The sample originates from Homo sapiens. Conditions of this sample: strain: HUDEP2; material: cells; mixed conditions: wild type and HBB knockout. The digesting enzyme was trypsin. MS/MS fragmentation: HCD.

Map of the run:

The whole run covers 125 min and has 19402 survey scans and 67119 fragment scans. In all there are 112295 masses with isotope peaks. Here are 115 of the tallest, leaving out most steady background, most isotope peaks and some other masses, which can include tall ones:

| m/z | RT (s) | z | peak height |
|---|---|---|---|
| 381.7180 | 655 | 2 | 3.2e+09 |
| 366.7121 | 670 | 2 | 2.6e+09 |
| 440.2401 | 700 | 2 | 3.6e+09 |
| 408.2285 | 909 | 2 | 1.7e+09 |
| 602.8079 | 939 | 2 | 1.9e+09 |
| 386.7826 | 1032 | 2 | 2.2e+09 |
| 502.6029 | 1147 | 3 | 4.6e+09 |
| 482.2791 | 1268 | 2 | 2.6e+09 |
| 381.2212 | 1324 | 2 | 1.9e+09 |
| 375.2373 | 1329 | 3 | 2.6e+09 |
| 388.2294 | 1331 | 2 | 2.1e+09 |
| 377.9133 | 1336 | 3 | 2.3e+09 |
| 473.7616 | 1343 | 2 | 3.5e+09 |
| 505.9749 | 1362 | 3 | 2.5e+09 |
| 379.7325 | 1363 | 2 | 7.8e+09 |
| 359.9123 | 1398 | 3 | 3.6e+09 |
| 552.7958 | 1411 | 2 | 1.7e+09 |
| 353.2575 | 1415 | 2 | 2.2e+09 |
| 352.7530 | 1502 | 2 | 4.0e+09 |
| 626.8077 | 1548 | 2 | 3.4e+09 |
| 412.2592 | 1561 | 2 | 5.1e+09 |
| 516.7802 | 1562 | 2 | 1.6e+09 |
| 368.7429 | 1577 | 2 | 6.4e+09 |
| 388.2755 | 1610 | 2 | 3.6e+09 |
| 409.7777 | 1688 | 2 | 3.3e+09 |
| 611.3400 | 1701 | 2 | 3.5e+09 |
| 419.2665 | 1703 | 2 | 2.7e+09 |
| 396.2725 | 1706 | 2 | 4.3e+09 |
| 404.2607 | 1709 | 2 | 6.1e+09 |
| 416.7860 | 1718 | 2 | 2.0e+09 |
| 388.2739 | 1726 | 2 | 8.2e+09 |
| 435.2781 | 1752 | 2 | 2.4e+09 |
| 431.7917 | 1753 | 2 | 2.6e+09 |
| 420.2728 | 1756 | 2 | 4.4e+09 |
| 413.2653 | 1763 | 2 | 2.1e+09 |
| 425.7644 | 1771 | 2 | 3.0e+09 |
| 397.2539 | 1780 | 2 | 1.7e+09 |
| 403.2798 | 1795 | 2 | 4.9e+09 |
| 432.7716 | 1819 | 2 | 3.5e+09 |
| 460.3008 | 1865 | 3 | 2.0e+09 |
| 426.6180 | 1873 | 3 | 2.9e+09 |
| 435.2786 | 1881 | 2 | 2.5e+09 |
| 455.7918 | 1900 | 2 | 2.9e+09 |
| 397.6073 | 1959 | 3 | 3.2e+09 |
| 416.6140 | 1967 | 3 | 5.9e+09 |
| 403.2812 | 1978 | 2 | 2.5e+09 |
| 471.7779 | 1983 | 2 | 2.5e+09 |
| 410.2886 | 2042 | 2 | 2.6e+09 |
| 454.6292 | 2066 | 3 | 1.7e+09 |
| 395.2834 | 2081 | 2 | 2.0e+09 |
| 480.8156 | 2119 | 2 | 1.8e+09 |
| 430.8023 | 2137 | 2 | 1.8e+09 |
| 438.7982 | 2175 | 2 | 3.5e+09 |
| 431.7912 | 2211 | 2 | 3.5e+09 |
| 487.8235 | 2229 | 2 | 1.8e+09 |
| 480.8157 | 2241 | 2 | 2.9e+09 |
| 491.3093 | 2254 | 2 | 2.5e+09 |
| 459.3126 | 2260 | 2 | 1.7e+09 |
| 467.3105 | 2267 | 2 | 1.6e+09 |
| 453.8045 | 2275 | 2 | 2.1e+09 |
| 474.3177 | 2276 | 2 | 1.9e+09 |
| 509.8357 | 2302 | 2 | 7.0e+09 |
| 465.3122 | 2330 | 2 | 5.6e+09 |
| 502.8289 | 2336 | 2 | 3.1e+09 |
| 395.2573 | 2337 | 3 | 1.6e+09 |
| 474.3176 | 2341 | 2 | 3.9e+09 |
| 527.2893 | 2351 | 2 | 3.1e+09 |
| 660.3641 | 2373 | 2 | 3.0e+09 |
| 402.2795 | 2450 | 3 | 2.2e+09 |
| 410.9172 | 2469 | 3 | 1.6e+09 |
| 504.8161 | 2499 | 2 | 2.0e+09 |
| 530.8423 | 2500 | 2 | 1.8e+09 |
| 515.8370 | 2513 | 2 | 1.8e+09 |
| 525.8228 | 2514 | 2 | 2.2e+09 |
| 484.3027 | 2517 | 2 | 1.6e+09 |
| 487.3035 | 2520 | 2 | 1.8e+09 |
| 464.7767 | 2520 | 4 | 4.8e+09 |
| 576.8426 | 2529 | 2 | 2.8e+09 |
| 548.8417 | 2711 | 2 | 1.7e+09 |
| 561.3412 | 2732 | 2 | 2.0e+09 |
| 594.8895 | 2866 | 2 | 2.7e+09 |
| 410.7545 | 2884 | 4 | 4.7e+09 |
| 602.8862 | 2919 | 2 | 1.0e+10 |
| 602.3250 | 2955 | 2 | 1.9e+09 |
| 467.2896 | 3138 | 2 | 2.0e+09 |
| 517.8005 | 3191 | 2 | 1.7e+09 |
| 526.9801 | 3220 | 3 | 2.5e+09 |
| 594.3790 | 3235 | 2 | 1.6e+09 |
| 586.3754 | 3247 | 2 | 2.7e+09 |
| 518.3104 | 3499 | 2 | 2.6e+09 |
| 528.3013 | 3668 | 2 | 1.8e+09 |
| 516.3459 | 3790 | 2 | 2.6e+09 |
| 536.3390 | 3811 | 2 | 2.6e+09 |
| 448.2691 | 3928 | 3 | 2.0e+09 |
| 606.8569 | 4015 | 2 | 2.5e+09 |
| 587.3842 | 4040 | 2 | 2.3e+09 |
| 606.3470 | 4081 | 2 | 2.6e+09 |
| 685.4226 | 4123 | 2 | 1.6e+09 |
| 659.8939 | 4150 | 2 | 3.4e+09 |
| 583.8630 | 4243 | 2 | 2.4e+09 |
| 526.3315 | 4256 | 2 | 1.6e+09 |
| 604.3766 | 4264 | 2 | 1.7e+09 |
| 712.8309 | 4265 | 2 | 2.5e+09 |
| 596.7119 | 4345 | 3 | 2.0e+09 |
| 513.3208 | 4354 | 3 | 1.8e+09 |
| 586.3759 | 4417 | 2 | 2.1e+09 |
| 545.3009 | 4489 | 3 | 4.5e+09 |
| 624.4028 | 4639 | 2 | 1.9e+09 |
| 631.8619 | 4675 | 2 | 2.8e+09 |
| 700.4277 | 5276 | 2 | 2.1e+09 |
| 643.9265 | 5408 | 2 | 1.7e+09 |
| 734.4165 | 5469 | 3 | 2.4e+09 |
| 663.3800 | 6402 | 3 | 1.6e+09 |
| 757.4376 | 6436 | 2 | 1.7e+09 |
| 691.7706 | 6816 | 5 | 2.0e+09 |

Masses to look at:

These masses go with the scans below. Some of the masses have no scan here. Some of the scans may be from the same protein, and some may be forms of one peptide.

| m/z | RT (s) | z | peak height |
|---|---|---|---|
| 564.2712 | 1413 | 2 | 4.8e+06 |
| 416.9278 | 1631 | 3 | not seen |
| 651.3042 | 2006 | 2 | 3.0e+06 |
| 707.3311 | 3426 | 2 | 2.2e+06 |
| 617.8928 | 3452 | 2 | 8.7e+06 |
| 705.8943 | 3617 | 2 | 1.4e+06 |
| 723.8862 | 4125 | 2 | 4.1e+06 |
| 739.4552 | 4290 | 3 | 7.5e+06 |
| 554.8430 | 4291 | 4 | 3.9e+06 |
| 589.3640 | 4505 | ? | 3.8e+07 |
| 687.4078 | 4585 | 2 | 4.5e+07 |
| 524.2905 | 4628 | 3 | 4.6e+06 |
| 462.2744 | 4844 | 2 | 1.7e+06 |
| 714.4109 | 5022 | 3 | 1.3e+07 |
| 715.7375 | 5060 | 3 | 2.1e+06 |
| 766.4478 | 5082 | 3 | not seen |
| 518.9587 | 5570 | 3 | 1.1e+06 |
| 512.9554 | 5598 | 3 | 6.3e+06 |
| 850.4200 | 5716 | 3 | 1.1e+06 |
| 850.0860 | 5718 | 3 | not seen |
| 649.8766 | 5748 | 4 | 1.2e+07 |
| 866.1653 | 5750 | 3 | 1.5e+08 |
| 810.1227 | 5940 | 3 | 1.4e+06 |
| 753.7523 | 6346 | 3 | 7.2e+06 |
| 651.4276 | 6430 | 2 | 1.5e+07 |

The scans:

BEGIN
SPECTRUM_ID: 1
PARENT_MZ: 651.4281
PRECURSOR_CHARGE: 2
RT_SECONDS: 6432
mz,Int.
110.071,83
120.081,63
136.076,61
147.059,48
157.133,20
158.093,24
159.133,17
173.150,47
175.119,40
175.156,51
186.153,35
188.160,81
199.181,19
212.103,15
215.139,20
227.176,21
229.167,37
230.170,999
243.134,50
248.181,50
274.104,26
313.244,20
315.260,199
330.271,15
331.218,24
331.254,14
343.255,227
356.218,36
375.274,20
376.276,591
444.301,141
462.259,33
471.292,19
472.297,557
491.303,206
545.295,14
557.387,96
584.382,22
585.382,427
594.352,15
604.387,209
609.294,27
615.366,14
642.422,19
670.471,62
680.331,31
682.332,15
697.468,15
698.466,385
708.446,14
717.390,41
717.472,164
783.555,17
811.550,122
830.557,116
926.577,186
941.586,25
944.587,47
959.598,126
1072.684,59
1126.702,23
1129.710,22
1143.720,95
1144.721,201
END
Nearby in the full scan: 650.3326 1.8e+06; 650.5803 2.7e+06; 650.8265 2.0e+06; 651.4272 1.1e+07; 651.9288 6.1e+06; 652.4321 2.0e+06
Candidate: [+229.1629]-LELLIDK[+229.1629]
Conf.: very strong, 99%
From: Vesicle-associated membrane protein 7 (VAMP7, P51809)
Matched peaks:
230.17,tag ion
376.28,y1
472.30,b2
585.38,b3
698.47,b4
343.26,b1
604.39,y3
491.30,y2
315.26,a1
926.58,b6
717.47,y4
444.30,a2
959.60,y6
811.55,b5
830.56,y5
557.39,a3
670.47,a4
243.13,internal EL
356.22,internal ELL
941.59,y6-H2O
227.18,internal LL
215.14,internal EL-CO
642.42,prec-H2O^2
199.18,internal LL-CO
783.56,a5

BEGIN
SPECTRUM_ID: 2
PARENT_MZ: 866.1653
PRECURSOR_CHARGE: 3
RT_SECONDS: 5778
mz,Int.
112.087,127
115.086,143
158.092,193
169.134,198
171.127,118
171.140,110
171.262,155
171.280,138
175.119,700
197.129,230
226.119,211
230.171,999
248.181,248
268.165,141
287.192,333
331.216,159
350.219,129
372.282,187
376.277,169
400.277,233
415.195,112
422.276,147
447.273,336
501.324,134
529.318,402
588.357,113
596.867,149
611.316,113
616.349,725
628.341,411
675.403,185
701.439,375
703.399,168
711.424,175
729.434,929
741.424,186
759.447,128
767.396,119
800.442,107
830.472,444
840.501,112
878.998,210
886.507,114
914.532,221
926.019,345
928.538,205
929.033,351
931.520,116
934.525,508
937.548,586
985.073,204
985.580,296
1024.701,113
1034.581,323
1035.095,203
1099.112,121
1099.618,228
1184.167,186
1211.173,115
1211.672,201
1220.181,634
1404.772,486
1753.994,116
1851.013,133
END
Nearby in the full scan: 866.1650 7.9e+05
Candidate: [+229.1629]-GLESLPPLRPQQNPVLPVAGER
Conf.: very strong, 99%
From: Methionine--tRNA ligase, cytoplasmic (MARS1, P56192)
Matched peaks:
230.17,tag ion
729.43,b5
616.35,b4
175.12,y1
937.55,y9
934.53,y17^2
1404.77,y13
830.47,b13^2
628.34,y6
529.32,b3
701.44,a5
929.03,b15^2+i
926.02,y17-NH3^2
287.19,b1
1034.58,y19^2
985.58,b16^2+i
400.28,b2
197.13,internal PV
1099.62,y20^2+i
226.12,internal PQ
879.00,b14^2
928.54,b15^2
985.07,b16^2
1211.67,b21^2
169.13,internal PV-CO
158.09,y1-NH3
372.28,a2
741.42,y7
711.42,b5-H2O
596.87,b9^2
268.17,internal PVA
501.32,a3
1851.01,y17-NH3
112.09,imm. R-NH3
1099.11,y20^2
1753.99,y16-NH3
588.36,b9-NH3^2
611.32,y6-NH3
840.50,y8
415.20,y4-NH3

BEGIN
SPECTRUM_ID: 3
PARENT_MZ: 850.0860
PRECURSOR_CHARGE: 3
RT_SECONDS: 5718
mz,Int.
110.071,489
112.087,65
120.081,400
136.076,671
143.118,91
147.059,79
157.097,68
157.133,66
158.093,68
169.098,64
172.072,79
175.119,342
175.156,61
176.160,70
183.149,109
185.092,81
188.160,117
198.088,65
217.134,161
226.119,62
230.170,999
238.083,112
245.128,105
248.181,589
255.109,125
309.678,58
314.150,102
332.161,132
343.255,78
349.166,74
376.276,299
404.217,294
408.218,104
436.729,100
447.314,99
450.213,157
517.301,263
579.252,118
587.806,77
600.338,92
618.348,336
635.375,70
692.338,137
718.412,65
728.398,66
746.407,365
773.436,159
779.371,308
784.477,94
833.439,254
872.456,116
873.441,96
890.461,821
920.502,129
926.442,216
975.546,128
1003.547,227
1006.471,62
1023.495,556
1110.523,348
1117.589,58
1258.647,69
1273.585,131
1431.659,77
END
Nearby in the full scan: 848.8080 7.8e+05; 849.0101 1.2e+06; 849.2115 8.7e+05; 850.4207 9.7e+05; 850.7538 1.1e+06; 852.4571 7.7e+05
Candidate: [+229.1629]-C[+71.0371]LTQSGINGTYSPFSLETC[+71.0371]R
Conf.: strong, 90%
From: Grancalcin (GCA, P28676)
Matched peaks:
230.17,tag ion
890.46,b6
136.08,imm. Y
1023.50,y8
120.08,imm. F
746.41,b4
1110.52,y9
175.12,y1
618.35,b3
779.37,y6
404.22,b1
517.30,b2
833.44,b5
1003.55,b7
926.44,y7
217.13,internal PF-CO
450.21,y3
692.34,y5
332.16,internal SPF
1273.59,y10
975.55,a7
579.25,y4
872.46,b6-H2O
245.13,internal PF
314.15,internal SPF-H2O
873.44,b6-NH3
600.34,b3-H2O
185.09,internal SP
172.07,internal NG
1431.66,y12
349.17,y2
157.10,internal SP-CO
158.09,y1-NH3
728.40,b4-H2O
112.09,imm. R-NH3
718.41,a4
1006.47,y8-NH3
1117.59,b8

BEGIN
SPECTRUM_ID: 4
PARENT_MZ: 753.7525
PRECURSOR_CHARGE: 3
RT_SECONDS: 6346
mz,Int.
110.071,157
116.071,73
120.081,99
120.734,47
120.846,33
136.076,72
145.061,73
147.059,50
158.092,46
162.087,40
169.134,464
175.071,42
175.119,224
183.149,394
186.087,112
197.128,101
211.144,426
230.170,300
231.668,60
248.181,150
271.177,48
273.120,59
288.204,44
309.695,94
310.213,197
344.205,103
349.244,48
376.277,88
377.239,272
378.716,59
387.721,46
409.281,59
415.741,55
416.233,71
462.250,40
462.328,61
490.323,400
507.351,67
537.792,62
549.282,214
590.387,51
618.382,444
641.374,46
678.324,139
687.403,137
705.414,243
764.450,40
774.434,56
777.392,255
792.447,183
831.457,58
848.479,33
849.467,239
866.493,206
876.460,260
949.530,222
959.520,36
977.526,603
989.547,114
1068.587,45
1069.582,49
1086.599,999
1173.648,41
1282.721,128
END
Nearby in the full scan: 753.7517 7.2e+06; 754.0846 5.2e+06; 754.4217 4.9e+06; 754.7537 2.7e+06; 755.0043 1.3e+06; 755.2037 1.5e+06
Candidate: [+229.1629]-FIQSSGQPVPLVVESC[+71.0371]IR
Conf.: strong, 90%
From: Rho GTPase-activating protein 4 (ARHGAP4, P98171)
Matched peaks:
1086.60,y9
977.53,b7
169.13,internal PV-CO
618.38,b3
211.14,internal PL
490.32,b2
183.15,internal PL-CO
230.17,tag ion
377.24,b1
876.46,y7
777.39,y6
705.41,b4
849.47,b6
175.12,y1
949.53,a7
549.28,y4
310.21,internal VPL
792.45,b5
678.32,y5
687.40,b4-H2O
1282.72,y11
989.55,y8
186.09,internal GQ
197.13,internal PV
120.08,imm. F
145.06,internal SG
462.33,a2
409.28,internal VPLV
273.12,internal SGQ
831.46,b6-H2O
774.43,b5-H2O
590.39,a3
1069.58,y9-NH3
349.24,a1
271.18,y2-NH3
158.09,y1-NH3
1068.59,y9-H2O
288.20,y2
175.07,internal SS
1173.65,b9
462.25,y3
764.45,a5
959.52,b7-H2O

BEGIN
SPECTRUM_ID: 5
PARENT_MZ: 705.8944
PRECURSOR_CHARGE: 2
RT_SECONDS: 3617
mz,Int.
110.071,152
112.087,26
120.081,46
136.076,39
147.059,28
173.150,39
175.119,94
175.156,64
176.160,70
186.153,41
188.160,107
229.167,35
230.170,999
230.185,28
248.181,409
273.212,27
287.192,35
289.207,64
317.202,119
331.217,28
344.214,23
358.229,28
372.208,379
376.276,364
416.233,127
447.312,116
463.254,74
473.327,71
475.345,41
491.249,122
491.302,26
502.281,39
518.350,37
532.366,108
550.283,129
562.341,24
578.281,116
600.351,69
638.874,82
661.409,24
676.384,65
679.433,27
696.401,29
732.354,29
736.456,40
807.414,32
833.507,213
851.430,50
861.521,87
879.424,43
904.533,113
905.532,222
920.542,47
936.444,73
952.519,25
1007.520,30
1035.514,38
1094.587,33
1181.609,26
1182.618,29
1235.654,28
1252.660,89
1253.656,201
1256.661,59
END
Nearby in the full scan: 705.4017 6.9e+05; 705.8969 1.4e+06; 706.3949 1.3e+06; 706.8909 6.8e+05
Candidate: [+229.1629]-SC[+71.0371]SPGFGVK[+229.1629]
Conf.: strong, 90%
From: Tumor necrosis factor receptor superfamily member 5 (CD40, P25942)
Matched peaks:
230.17,tag ion
376.28,y1
833.51,y6
550.28,a3
491.25,b2
317.20,b1
578.28,b3
532.37,y3
463.25,a2
936.44,b7
289.21,a1
851.43,a6
920.54,y7
120.08,imm. F
879.42,b6
475.35,y2
736.46,y5
1035.51,b8
1094.59,y8
1007.52,a8
732.35,b5
679.43,y4

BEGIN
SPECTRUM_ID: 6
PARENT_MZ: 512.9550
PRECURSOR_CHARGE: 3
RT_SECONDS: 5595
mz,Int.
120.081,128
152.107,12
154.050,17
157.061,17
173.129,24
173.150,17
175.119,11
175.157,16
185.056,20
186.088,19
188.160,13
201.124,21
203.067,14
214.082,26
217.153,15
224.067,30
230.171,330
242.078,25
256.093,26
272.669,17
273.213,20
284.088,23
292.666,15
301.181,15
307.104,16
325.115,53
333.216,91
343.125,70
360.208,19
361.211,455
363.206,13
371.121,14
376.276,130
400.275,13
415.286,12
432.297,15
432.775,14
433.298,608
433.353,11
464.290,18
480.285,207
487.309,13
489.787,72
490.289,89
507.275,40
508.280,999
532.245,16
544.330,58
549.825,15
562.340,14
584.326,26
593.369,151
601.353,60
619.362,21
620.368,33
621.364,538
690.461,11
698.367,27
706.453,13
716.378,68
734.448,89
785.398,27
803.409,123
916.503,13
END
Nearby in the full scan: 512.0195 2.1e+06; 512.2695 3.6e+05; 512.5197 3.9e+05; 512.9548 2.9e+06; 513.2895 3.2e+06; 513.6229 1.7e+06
Candidate: unknown

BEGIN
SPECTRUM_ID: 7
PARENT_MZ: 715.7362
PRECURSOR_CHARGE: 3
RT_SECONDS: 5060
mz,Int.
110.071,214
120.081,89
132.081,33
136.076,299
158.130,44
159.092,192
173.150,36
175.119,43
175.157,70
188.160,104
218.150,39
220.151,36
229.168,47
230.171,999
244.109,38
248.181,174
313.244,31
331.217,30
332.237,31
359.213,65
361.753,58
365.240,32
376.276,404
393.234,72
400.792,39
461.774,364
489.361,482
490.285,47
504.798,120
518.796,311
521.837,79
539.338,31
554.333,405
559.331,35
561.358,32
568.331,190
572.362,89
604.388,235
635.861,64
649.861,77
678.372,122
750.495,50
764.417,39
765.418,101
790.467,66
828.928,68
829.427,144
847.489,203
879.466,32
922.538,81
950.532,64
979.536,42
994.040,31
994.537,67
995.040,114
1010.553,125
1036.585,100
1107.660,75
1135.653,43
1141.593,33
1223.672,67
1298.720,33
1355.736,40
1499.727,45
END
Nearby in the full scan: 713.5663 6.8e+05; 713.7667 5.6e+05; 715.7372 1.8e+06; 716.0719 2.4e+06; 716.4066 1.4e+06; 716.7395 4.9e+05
Candidate: [+229.1629]-YK[+229.1629]GN[+0.9840]GGVYGWDLK[+229.1629]
Conf.: very strong, 98%
From: Dolichol-phosphate mannosyltransferase subunit 1 (DPM1, O60762)
Matched peaks:
230.17,tag ion
489.36,y2
376.28,y1
461.77,b4^2
518.80,b6^2
136.08,imm. Y
604.39,y3
847.49,y5
159.09,imm. W
568.33,b7^2
1010.55,y6
678.37,b9^2
1036.59,b6
922.54,b4
649.86,b8^2
1107.66,a7
393.23,b1
828.93,b11^2
1223.67,y9
790.47,y4
750.50,b2
490.29,b5^2
1135.65,b7
1355.74,b9
244.11,internal GW
559.33,b7-H2O^2
1298.72,b8
365.24,a1

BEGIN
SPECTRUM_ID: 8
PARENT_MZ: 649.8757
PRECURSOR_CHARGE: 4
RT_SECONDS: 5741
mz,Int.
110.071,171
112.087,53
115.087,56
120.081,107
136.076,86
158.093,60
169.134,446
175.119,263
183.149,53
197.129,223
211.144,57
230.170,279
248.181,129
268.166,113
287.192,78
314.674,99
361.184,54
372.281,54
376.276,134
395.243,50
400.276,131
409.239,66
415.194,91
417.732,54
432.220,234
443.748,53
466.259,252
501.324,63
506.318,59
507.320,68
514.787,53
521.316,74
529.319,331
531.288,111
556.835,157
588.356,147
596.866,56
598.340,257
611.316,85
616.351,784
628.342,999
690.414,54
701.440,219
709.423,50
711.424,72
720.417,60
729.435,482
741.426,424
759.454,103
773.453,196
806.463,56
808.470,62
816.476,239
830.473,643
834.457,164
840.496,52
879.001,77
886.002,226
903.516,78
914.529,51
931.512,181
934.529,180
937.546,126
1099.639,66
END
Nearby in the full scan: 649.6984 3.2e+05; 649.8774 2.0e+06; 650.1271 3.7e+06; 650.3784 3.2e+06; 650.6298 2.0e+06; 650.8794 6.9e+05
The same neutral mass as scan 2, in a different charge state. Recurring here: scan 2's b13^2, b14^2, y1, y6, y7, y8, y9 and y17^2.
Candidate: [+229.1629]-GLESLPPLRPQQNPVLPVAGER
Conf.: very strong, 99%
From: Methionine--tRNA ligase, cytoplasmic (MARS1, P56192)
Matched peaks:
628.34,y6
616.35,b4
830.47,b13^2
729.44,b5
169.13,internal PV-CO
741.43,y7
529.32,b3
230.17,tag ion
175.12,y1
598.34,b4-H2O
432.22,y4
886.00,y16^2
197.13,internal PV
701.44,a5
773.45,b12^2
934.53,y17^2
588.36,b9-NH3^2
400.28,b2
937.55,y9
268.17,internal PVA
531.29,y5
314.67,y6^2
415.19,y4-NH3
611.32,y6-NH3
287.19,b1
879.00,b14^2
711.42,b5-H2O
501.32,a3
808.47,b6-H2O
158.09,y1-NH3
720.42,internal PLRPQQ
211.14,internal LP
596.87,b9^2
372.28,a2
361.18,y3
112.09,imm. R-NH3
183.15,internal LP-CO
840.50,y8
709.42,b11^2

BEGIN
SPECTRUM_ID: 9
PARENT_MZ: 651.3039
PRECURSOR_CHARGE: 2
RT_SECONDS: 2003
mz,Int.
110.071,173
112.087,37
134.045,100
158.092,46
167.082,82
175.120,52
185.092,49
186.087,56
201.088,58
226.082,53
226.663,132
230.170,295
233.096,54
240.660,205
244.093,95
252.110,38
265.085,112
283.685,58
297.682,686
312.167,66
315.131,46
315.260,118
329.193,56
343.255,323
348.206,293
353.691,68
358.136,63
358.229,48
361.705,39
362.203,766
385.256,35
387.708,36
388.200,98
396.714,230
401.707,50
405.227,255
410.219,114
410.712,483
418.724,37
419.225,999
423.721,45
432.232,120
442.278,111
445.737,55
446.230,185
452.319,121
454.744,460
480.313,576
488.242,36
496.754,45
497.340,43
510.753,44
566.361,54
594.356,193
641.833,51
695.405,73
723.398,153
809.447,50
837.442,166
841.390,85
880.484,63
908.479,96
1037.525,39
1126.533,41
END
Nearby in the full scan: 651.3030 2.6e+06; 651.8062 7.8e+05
Candidate: [+229.1629]-LHNENAEMD
Conf.: very strong, 99%
From: Ubiquitin-conjugating enzyme E2 Z (UBE2Z, Q9H832)
Matched peaks:
419.23,b5^2
362.20,b4^2
480.31,b2
410.71,b5-NH3^2
454.74,b6^2
343.26,b1
230.17,tag ion
594.36,b3
446.23,b6-NH3^2
110.07,imm. H
837.44,b5
723.40,b4
452.32,a2
315.26,a1
410.22,b5-H2O^2
265.09,y2
134.05,y1
908.48,b6
244.09,internal NE
695.41,a4
353.69,b4-NH3^2
358.14,internal NEN
880.48,a6
201.09,internal AE
186.09,internal NA
445.74,b6-H2O^2
566.36,a3
226.08,internal NE-H2O
809.45,a5
158.09,internal NA-CO
315.13,internal ENA
510.75,b7-NH3^2
1037.53,b7
252.11,internal HN

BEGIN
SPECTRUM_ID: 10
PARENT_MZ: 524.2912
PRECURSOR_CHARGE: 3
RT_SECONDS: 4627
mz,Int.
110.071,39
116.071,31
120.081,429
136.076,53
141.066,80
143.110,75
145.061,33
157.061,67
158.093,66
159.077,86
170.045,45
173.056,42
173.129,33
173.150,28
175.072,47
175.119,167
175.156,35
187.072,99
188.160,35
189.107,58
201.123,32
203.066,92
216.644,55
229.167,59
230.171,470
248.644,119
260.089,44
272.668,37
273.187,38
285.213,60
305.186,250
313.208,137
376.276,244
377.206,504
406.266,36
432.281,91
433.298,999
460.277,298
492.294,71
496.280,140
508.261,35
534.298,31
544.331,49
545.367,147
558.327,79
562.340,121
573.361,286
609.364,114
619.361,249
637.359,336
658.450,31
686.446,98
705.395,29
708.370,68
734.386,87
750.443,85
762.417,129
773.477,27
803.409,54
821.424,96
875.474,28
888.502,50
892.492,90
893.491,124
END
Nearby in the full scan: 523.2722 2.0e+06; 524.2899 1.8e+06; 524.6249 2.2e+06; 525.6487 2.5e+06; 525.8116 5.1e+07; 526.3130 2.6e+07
Candidate: [+229.1629]-M[+15.9949]FILSDGEGK[+229.1629]
Conf.: very strong, 99%
From: Replication protein A 14 kDa subunit (RPA3, P35244)
Matched peaks:
433.30,y2
377.21,b1
230.17,tag ion
120.08,imm. F
637.36,b3
460.28,b2-CH4SO
573.36,b3-CH4SO
619.36,y4
376.28,y1
496.28,a2
562.34,y3
609.36,a3
187.07,internal GE
686.45,b4-CH4SO
821.42,y6
203.07,internal SD
734.39,y5
159.08,internal GE-CO
750.44,b4
803.41,y6-H2O
888.50,b6-CH4SO
544.33,y3-H2O
175.07,internal SD-CO
260.09,internal SDG
173.06,internal DG
272.67,y3-H2O^2
145.06,internal DG-CO
173.13,internal LS-CO
201.12,internal LS
773.48,b5-CH4SO

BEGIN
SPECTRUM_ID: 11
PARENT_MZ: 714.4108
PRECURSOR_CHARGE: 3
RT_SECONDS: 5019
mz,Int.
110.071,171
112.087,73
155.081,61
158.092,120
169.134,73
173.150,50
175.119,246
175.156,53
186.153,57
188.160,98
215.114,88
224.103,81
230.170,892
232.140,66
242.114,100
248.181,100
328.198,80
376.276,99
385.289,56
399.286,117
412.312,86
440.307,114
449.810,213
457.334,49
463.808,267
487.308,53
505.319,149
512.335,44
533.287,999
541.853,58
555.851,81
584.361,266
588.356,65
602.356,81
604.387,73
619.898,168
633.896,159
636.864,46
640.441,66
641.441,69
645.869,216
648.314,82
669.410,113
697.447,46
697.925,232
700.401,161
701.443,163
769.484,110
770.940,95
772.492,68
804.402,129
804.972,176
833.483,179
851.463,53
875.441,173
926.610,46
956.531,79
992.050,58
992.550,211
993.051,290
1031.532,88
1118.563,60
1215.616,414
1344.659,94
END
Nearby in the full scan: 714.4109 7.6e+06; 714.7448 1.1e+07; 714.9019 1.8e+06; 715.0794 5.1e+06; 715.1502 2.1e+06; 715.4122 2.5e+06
Candidate: [+229.1629]-PLK[+229.1629]EPSGVAGVDGMLGR
Conf.: very strong, 99%
From: ATP-dependent RNA helicase DDX54 (DDX54, Q8TDD1)
Matched peaks:
533.29,y5
230.17,tag ion
1215.62,y13
463.81,b4^2
584.36,b7^2
175.12,y1
697.93,b10^2
833.48,b13^2
804.97,b12^2
875.44,y9
633.90,b8^2
804.40,y8
158.09,y1-NH3
399.29,b3^2
440.31,b2
669.41,b9^2
242.11,internal PSG
1344.66,y14
215.11,y2-NH3
1031.53,y11
412.31,a2
648.31,y6
555.85,b6^2
224.10,internal PSG-H2O
328.20,y3-NH3
112.09,imm. R-NH3
232.14,y2
1118.56,y12
487.31,internal K[+229.1629]E
851.46,y15^2
697.45,internal LK[+229.1629]EP
926.61,b4
512.34,b5^2

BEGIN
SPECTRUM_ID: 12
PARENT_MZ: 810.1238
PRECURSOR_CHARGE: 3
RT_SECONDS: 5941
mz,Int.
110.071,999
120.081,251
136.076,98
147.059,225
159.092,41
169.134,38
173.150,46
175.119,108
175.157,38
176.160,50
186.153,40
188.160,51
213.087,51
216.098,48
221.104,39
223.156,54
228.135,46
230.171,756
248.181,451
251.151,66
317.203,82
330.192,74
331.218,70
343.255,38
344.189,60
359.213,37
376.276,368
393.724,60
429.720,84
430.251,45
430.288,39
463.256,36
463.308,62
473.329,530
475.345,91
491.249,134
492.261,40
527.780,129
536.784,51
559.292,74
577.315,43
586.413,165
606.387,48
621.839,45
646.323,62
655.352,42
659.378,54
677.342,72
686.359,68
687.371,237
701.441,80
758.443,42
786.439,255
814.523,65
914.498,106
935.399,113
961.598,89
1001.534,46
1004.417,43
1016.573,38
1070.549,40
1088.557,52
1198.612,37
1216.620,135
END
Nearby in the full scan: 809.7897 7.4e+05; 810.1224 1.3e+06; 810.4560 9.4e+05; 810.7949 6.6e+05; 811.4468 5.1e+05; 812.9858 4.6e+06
Candidate: [+229.1629]-SC[+71.0371]PVVQSSQHLFLDLPK[+229.1629] with an M+1 precursor
Conf.: strong, 90%
From: Methionine--tRNA ligase, cytoplasmic (MARS1, P56192)
Matched peaks:
110.07,imm. H
230.17,tag ion
473.33,y2
376.28,y1
786.44,b5
120.08,imm. F
687.37,b4
586.41,y3
1216.62,b9
491.25,b2
914.50,b6
961.60,y6
317.20,b1
701.44,y4
677.34,b10^2
251.15,internal HL
814.52,y5
223.16,internal HL-CO
659.38,a4
1088.56,b8
216.10,internal QS
1001.53,b7
228.14,internal VQ
758.44,a5
1070.55,b8-H2O
1198.61,b9-H2O
463.26,a2

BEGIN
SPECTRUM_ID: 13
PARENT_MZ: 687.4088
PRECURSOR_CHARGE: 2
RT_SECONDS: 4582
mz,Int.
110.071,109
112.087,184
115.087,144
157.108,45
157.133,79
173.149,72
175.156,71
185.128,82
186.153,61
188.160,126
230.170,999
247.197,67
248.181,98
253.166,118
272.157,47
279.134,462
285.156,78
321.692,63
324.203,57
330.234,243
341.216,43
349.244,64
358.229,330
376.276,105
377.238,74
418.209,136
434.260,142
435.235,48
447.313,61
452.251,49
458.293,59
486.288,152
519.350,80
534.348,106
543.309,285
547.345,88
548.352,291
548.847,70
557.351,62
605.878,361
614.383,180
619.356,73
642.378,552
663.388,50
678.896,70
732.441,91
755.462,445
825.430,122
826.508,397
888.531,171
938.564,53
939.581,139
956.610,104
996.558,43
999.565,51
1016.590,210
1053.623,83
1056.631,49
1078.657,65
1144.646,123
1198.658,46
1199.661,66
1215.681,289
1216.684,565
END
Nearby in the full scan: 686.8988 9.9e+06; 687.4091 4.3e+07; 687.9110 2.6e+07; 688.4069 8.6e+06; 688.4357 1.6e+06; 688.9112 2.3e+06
Candidate: [+229.1629]-QQGVLALRPY
Conf.: very strong, 99%
From: Methionine--tRNA ligase, cytoplasmic (MARS1, P56192)
Matched peaks:
230.17,tag ion
642.38,b4
279.13,y2
755.46,b5
358.23,b1
543.31,b3
330.23,a1
1016.59,y9
112.09,imm. R-NH3
614.38,a4
888.53,y8
486.29,b2
939.58,b7
418.21,y3-NH3
732.44,y6
185.13,internal LA
157.13,internal LA-CO
285.16,internal QGV
619.36,y5
678.90,prec-NH3^2
1078.66,b8-NH3
458.29,a2
999.57,y9-NH3
435.24,y3
341.22,internal GVLA

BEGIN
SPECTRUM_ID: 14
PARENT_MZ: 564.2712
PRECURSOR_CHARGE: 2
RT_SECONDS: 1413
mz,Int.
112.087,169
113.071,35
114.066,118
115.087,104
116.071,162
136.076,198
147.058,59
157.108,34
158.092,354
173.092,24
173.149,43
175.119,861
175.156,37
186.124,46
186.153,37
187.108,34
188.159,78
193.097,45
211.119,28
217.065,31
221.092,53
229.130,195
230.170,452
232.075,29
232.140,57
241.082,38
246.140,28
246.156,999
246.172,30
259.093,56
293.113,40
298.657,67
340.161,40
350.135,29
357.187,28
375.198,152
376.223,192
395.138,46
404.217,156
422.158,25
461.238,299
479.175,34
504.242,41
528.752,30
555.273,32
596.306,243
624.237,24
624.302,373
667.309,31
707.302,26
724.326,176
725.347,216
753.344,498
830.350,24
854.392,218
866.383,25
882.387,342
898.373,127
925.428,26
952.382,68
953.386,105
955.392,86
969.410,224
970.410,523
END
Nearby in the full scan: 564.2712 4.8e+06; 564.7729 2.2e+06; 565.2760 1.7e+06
Candidate: [+229.1629]-C[+71.0371]GYEEAR
Conf.: strong, 90%
From: Methionine--tRNA ligase, cytoplasmic (MARS1, P56192)
Matched peaks:
246.16,y2
175.12,y1
753.34,b4
230.17,tag ion
624.30,b3
158.09,y1-NH3
882.39,b5
461.24,b2
596.31,a3
854.39,a5
725.35,a4
136.08,imm. Y
229.13,y2-NH3
376.22,a1
724.33,y6
112.09,imm. R-NH3
404.22,b1
375.20,y3
259.09,internal EE
221.09,internal GY
193.10,internal GY-CO
504.24,y4
293.11,internal YE
241.08,internal EE-H2O
157.11,y1-H2O
479.18,internal GYEE
667.31,y5
350.14,internal GYE
357.19,y3-H2O
707.30,y6-NH3
422.16,internal YEE

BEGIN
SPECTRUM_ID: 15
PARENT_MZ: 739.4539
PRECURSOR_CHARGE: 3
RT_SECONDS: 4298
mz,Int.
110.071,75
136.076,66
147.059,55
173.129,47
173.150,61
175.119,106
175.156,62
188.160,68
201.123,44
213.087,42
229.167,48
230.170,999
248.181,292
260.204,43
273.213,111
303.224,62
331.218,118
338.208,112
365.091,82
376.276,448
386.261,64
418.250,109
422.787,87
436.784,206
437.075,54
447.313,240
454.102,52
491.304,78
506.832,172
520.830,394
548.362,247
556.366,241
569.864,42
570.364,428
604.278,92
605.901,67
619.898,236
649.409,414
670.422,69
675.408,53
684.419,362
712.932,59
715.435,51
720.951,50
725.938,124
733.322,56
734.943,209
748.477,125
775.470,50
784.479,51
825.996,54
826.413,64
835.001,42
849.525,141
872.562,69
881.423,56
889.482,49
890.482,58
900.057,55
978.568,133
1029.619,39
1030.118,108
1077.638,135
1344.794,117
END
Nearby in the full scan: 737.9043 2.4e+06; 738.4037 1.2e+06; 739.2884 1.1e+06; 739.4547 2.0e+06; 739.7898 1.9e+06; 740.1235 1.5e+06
Candidate: [+229.1629]-TSPK[+229.1629]PAVVETVTTAK[+229.1629]
Conf.: very strong, 99%
From: Methionine--tRNA ligase, cytoplasmic (MARS1, P56192)
Matched peaks:
230.17,tag ion
376.28,y1
570.36,b7^2
649.41,y4
520.83,b6^2
684.42,b9^2
548.36,y3
447.31,y2
619.90,b8^2
734.94,b10^2
436.78,b4^2
849.53,y6
1077.64,y8
978.57,y7
748.48,y5
725.94,b10-H2O^2
331.22,b1
1344.79,y11
418.25,b2
872.56,b4
303.22,a1
900.06,y13^2
826.00,b12-H2O^2
675.41,b9-H2O^2
784.48,b11^2
775.47,b11-H2O^2
173.13,internal TV-CO
201.12,internal TV
835.00,b12^2

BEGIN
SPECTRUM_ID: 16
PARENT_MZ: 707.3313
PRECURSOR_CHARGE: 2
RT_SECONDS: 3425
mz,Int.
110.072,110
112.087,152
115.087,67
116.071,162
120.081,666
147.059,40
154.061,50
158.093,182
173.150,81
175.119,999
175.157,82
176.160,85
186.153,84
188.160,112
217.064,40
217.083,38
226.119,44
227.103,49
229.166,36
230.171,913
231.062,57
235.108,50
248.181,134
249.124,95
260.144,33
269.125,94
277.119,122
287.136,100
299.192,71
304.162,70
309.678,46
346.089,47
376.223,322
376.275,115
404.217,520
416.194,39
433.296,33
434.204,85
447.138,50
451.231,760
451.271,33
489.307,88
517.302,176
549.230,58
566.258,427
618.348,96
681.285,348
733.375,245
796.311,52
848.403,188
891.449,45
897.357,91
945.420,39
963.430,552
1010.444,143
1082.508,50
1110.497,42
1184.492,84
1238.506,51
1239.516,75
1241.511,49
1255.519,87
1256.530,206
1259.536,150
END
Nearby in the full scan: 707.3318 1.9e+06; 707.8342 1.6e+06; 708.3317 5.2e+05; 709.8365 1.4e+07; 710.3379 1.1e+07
Candidate: [+229.1629]-C[+71.0371]ITDDDFER
Conf.: strong, 90%
From: Vesicle-associated membrane protein 7 (VAMP7, P51809)
Matched peaks:
175.12,y1
230.17,tag ion
451.23,y3
120.08,imm. F
963.43,b6
404.22,b1
566.26,y4
681.29,y5
376.22,a1
733.38,b4
848.40,b5
158.09,y1-NH3
517.30,b2
112.09,imm. R-NH3
1010.44,y8
277.12,internal FE
287.14,y2-NH3
618.35,b3
249.12,internal FE-CO
897.36,y7
489.31,a2
434.20,y3-NH3
304.16,y2
549.23,y4-NH3
231.06,internal DD
796.31,y6
447.14,internal TDDD
1082.51,a7
346.09,internal DDD
1110.50,b7
945.42,b6-H2O
217.08,internal TD

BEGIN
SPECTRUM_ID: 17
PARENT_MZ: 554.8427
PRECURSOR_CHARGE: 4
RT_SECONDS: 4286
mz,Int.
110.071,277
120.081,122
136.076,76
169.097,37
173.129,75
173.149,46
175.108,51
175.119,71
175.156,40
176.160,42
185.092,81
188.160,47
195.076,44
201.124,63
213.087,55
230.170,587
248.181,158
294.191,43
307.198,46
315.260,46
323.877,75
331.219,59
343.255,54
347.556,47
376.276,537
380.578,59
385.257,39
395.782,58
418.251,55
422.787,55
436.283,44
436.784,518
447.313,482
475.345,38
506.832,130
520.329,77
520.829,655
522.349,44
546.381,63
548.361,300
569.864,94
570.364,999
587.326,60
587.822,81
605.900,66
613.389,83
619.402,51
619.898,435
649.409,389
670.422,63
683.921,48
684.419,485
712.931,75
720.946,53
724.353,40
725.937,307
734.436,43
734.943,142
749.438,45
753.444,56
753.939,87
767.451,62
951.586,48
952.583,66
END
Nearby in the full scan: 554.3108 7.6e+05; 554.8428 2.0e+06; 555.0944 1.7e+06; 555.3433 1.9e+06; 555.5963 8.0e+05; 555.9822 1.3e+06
Same neutral mass as scan 15, at another charge and at about the same time. Shared peaks include that scan's b7^2, b8^2, b9^2, b10^2, y1, y2, y3 and y4.
Candidate: [+229.1629]-TSPK[+229.1629]PAVVETVTTAK[+229.1629]
Conf.: very strong, 99%
From: Methionine--tRNA ligase, cytoplasmic (MARS1, P56192)
Matched peaks:
570.36,b7^2
520.83,b6^2
230.17,tag ion
376.28,y1
436.78,b4^2
684.42,b9^2
447.31,y2
619.90,b8^2
649.41,y4
725.94,b10-H2O^2
548.36,y3
734.94,b10^2
185.09,internal SP
173.13,internal TV-CO
952.58,b5-NH3
201.12,internal TV
331.22,b1
418.25,b2
169.10,internal PA

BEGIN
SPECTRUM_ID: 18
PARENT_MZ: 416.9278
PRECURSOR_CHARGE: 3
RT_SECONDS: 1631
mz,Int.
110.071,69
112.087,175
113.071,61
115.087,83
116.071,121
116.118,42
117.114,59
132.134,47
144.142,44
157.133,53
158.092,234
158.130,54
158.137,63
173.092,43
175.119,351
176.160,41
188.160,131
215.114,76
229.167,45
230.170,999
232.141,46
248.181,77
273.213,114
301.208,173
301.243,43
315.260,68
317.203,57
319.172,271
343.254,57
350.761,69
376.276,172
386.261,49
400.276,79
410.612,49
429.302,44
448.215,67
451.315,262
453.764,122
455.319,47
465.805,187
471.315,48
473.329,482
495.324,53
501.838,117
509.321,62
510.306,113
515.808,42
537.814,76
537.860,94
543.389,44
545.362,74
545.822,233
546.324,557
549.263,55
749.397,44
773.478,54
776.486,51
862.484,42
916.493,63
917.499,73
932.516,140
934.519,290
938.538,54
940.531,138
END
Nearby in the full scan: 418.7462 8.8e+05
Candidate: [+229.1629]-IK[+229.1629]TESGR
Conf.: very strong, 99%
From: ATP-dependent RNA helicase DDX54 (DDX54, Q8TDD1)
Matched peaks:
230.17,tag ion
175.12,y1
319.17,y3
158.09,y1-NH3
465.81,b4^2
112.09,imm. R-NH3
453.76,y6^2
215.11,y2-NH3
350.76,b2^2
315.26,a1
448.22,y4
509.32,b5^2
343.25,b1
549.26,y5
232.14,y2

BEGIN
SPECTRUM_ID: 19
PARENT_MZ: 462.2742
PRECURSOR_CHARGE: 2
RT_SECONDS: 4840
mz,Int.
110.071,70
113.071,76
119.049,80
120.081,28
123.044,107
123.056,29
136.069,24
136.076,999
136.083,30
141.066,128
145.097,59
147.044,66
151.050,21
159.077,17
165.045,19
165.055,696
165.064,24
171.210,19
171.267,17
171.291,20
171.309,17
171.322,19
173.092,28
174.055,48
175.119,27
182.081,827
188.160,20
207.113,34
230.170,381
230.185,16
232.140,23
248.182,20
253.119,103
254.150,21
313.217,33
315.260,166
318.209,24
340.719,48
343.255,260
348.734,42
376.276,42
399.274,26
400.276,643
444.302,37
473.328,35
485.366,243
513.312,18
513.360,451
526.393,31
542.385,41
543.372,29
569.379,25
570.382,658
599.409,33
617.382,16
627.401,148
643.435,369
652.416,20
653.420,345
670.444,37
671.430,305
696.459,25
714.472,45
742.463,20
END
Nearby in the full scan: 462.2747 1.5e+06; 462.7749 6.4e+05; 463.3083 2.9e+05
Candidate: [+229.1629]-LGLGTAY
Conf.: very strong, 98%
From: Dolichol-phosphate mannosyltransferase subunit 1 (DPM1, O60762)
Matched peaks:
136.08,imm. Y
182.08,y1
570.38,b4
400.28,b2
513.36,b3
230.17,tag ion
643.44,a5
653.42,b5-H2O
671.43,b5
343.26,b1
485.37,a3
315.26,a1
141.07,internal GT-H2O
253.12,y2
145.10,internal TA-CO
714.47,a6
542.39,a4
173.09,internal TA
742.46,b6
159.08,internal GT

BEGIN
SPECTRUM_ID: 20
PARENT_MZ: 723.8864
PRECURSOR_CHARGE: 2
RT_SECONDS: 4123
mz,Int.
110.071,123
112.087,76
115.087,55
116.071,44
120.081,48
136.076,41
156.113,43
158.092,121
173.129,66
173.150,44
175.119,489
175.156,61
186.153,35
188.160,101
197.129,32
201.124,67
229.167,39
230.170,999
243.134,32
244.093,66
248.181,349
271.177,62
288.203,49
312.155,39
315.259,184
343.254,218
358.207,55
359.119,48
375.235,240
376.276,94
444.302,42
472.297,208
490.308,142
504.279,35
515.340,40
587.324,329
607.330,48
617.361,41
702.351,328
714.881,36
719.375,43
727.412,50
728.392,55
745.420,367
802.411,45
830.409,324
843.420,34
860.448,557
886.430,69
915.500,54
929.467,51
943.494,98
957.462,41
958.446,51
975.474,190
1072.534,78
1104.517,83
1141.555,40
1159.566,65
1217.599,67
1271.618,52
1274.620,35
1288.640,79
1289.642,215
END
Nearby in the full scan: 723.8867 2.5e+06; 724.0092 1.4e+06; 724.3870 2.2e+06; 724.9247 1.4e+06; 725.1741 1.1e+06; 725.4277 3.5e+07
Candidate: [+229.1629]-LEN[+0.9840]DQIESLR
Conf.: very strong, 99%
From: Methionine--tRNA ligase, cytoplasmic (MARS1, P56192)
Matched peaks:
230.17,tag ion
860.45,y7
175.12,y1
745.42,y6
587.32,b3
702.35,b4
830.41,b5
375.24,y3
343.25,b1
472.30,b2
975.47,y8
315.26,a1
158.09,y1-NH3
943.49,b6
1104.52,y9
1072.53,b7
112.09,imm. R-NH3
201.12,internal SL
244.09,internal DQ
173.13,internal SL-CO
1159.57,b8
271.18,y2-NH3
728.39,y6-NH3
358.21,y3-NH3
915.50,a6
958.45,y8-NH3
727.41,y6-H2O
288.20,y2
359.12,internal N[+0.9840]DQ
802.41,a5
444.30,a2
957.46,y8-H2O
617.36,y5
1141.56,b8-H2O
714.88,prec-H2O^2
504.28,y4
843.42,y7-NH3
243.13,internal IE

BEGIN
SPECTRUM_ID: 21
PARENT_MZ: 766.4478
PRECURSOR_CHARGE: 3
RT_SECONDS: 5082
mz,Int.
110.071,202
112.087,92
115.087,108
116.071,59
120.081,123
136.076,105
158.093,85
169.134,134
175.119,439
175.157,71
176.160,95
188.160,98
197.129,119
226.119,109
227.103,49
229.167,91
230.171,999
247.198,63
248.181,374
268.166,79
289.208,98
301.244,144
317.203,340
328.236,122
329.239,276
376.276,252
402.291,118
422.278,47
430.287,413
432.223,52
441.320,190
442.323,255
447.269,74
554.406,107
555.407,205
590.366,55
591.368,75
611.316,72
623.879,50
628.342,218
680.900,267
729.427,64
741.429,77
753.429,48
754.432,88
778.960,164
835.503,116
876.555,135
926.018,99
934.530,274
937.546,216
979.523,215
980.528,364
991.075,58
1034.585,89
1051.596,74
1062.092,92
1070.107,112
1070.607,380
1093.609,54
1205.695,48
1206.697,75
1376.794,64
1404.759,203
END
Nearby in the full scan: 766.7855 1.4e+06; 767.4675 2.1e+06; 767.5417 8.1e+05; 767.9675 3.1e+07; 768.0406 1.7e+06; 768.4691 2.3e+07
Compared with scan 8, this peptide measures about 299.15 Da lighter. Shared peaks include that scan's y1, y4, y6, y7, y9 and y17^2. Shifted by that mass, divided by the ion's charge: that scan's b4 to 317.20 (b1 here), b5 to 430.29 (b2 here), b12^2 to 623.88 (b9^2 here), b13^2 to 680.90 (b10^2 here), b14^2 to 729.43 (b11^2 here).
Candidate: [+229.1629]-SLPPLRPQQNPVLPVAGER
Conf.: very strong, 99%
From: Methionine--tRNA ligase, cytoplasmic (MARS1, P56192)
Matched peaks:
230.17,tag ion
175.12,y1
430.29,b2
317.20,b1
934.53,y17^2
680.90,b10^2
628.34,y6
937.55,y9
1404.76,y13
778.96,b12^2
876.56,b6-NH3
402.29,a2
835.50,b13^2
926.02,y17-NH3^2
289.21,a1
112.09,imm. R-NH3
158.09,y1-NH3
268.17,internal PVA
741.43,y7
1051.60,y10
611.32,y6-NH3
729.43,b11^2
991.08,y18^2
432.22,y4
623.88,b9^2

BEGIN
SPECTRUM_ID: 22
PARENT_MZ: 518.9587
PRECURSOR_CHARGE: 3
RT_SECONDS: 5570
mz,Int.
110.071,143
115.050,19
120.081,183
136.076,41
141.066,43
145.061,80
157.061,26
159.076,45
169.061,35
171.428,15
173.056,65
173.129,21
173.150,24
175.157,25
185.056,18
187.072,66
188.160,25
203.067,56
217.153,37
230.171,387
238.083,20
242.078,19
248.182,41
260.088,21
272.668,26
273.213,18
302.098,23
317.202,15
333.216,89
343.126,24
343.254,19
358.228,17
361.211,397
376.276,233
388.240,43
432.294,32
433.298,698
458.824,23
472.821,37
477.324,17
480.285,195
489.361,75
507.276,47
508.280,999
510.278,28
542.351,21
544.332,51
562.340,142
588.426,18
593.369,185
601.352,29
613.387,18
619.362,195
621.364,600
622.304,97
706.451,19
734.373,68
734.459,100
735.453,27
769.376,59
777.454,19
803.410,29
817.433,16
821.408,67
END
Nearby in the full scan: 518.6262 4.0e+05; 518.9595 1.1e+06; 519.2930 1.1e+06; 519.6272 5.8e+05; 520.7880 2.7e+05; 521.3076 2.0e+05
Compared with scan 10, the neutral mass is about 16.00 Da lighter. The peaks in common include scan 10's y1, y2, y3 and y4. Shifted by that mass: scan 10's b1 to 361.21, b3 to 621.36.
Candidate: [+229.1629]-MFILSDGEGK[+229.1629]
Conf.: very strong, 99%
From: Replication protein A 14 kDa subunit (RPA3, P35244)
Matched peaks:
508.28,b2
433.30,y2
621.36,b3
361.21,b1
230.17,tag ion
376.28,y1
619.36,y4
480.29,a2
593.37,a3
120.08,imm. F
562.34,y3
333.22,a1
145.06,internal DG-CO
187.07,internal GE
173.06,internal DG
203.07,internal SD
544.33,y3-H2O
159.08,internal GE-CO
217.15,y2^2
169.06,internal GE-H2O
601.35,y4-H2O
803.41,y6-H2O
272.67,y3-H2O^2
302.10,internal DGE
260.09,internal SDG
242.08,internal SDG-H2O
185.06,internal SD-H2O

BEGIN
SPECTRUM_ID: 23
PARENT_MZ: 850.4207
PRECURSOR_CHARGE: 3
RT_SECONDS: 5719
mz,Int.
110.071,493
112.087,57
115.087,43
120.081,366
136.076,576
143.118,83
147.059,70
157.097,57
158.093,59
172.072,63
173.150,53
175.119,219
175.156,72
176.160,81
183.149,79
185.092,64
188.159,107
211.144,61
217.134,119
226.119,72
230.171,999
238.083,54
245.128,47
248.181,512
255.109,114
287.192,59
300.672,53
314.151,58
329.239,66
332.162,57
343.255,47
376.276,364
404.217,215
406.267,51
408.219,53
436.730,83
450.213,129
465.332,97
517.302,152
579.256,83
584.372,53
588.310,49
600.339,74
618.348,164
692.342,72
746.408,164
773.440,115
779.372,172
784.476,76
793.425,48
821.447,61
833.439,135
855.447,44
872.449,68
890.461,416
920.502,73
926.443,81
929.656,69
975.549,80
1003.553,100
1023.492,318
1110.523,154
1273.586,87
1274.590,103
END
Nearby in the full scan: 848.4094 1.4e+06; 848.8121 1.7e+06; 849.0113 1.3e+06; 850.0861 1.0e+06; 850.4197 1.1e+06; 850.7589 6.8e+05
Candidate: [+229.1629]-C[+71.0371]LTQSGINGTYSPFSLETC[+71.0371]R with an M+1 precursor
Conf.: strong, 85%
Alternatives: none of these [very weak, 15%]
From: Grancalcin (GCA, P28676)
Matched peaks:
230.17,tag ion
136.08,imm. Y
890.46,b6
120.08,imm. F
1023.49,y8
175.12,y1
404.22,b1
779.37,y6
618.35,b3
746.41,b4
1110.52,y9
517.30,b2
833.44,b5
450.21,y3
217.13,internal PF-CO
1274.59,y10+i
1003.55,b7
1273.59,y10
579.26,y4
926.44,y7
975.55,a7
600.34,b3-H2O
692.34,y5
872.45,b6-H2O
185.09,internal SP
172.07,internal NG
158.09,y1-NH3
314.15,internal SPF-H2O
157.10,internal SP-CO
112.09,imm. R-NH3
332.16,internal SPF
245.13,internal PF

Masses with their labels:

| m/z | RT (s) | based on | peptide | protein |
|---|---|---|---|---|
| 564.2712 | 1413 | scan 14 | [+229.1629]-C[+71.0371]GYEEAR | MARS1 |
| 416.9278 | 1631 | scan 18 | [+229.1629]-IK[+229.1629]TESGR | DDX54 |
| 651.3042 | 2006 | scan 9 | [+229.1629]-LHNENAEMD | UBE2Z |
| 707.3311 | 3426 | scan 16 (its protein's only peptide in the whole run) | [+229.1629]-C[+71.0371]ITDDDFER | VAMP7 (rests on one peptide) |
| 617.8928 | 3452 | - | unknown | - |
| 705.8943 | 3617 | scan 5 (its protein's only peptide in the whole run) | [+229.1629]-SC[+71.0371]SPGFGVK[+229.1629] | CD40 (rests on one peptide) |
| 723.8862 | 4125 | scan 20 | [+229.1629]-LEN[+0.9840]DQIESLR | MARS1 |
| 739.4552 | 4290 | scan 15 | [+229.1629]-TSPK[+229.1629]PAVVETVTTAK[+229.1629] | MARS1 |
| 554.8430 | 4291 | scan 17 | [+229.1629]-TSPK[+229.1629]PAVVETVTTAK[+229.1629] | MARS1 |
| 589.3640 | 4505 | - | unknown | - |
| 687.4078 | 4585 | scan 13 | [+229.1629]-QQGVLALRPY | MARS1 |
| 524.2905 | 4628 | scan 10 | [+229.1629]-M[+15.9949]FILSDGEGK[+229.1629] | RPA3 |
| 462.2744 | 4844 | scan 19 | [+229.1629]-LGLGTAY | DPM1 |
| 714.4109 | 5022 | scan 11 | [+229.1629]-PLK[+229.1629]EPSGVAGVDGMLGR | DDX54 |
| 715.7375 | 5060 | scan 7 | [+229.1629]-YK[+229.1629]GN[+0.9840]GGVYGWDLK[+229.1629] | DPM1 |
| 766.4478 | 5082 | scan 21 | [+229.1629]-SLPPLRPQQNPVLPVAGER | MARS1 |
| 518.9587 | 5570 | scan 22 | [+229.1629]-MFILSDGEGK[+229.1629] | RPA3 |
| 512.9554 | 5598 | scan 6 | unknown | - |
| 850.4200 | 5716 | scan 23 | [+229.1629]-C[+71.0371]LTQSGINGTYSPFSLETC[+71.0371]R with an M+1 precursor | GCA |
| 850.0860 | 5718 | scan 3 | [+229.1629]-C[+71.0371]LTQSGINGTYSPFSLETC[+71.0371]R | GCA |
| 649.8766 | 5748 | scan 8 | [+229.1629]-GLESLPPLRPQQNPVLPVAGER | MARS1 |
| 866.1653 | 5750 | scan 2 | [+229.1629]-GLESLPPLRPQQNPVLPVAGER | MARS1 |
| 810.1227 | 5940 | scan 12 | [+229.1629]-SC[+71.0371]PVVQSSQHLFLDLPK[+229.1629] with an M+1 precursor | MARS1 |
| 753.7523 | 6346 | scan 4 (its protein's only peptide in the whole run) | [+229.1629]-FIQSSGQPVPLVVESC[+71.0371]IR | ARHGAP4 (rests on one peptide) |
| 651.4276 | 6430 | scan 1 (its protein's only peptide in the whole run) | [+229.1629]-LELLIDK[+229.1629] | VAMP7 (rests on one peptide) |

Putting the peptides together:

- Scans 1 and 16: 2 peptides of Vesicle-associated membrane protein 7 (VAMP7, P51809). These scans cover residues 64-72 and 154-160 of its 220 residues.
- Scans 2, 8, 12, 13, 14, 15, 17, 20 and 21: 7 peptides of Methionine--tRNA ligase, cytoplasmic (MARS1, P56192). These scans cover residues 192-201, 243-264, 408-414, 440-456, 805-814 and 824-838 of its 900 residues.
- Scans 7 and 19: 2 peptides of Dolichol-phosphate mannosyltransferase subunit 1 (DPM1, O60762). These scans cover residues 96-102 and 148-160 of its 260 residues.
- Scans 11 and 18: 2 peptides of ATP-dependent RNA helicase DDX54 (DDX54, Q8TDD1). These scans cover residues 466-482 and 751-757 of its 881 residues.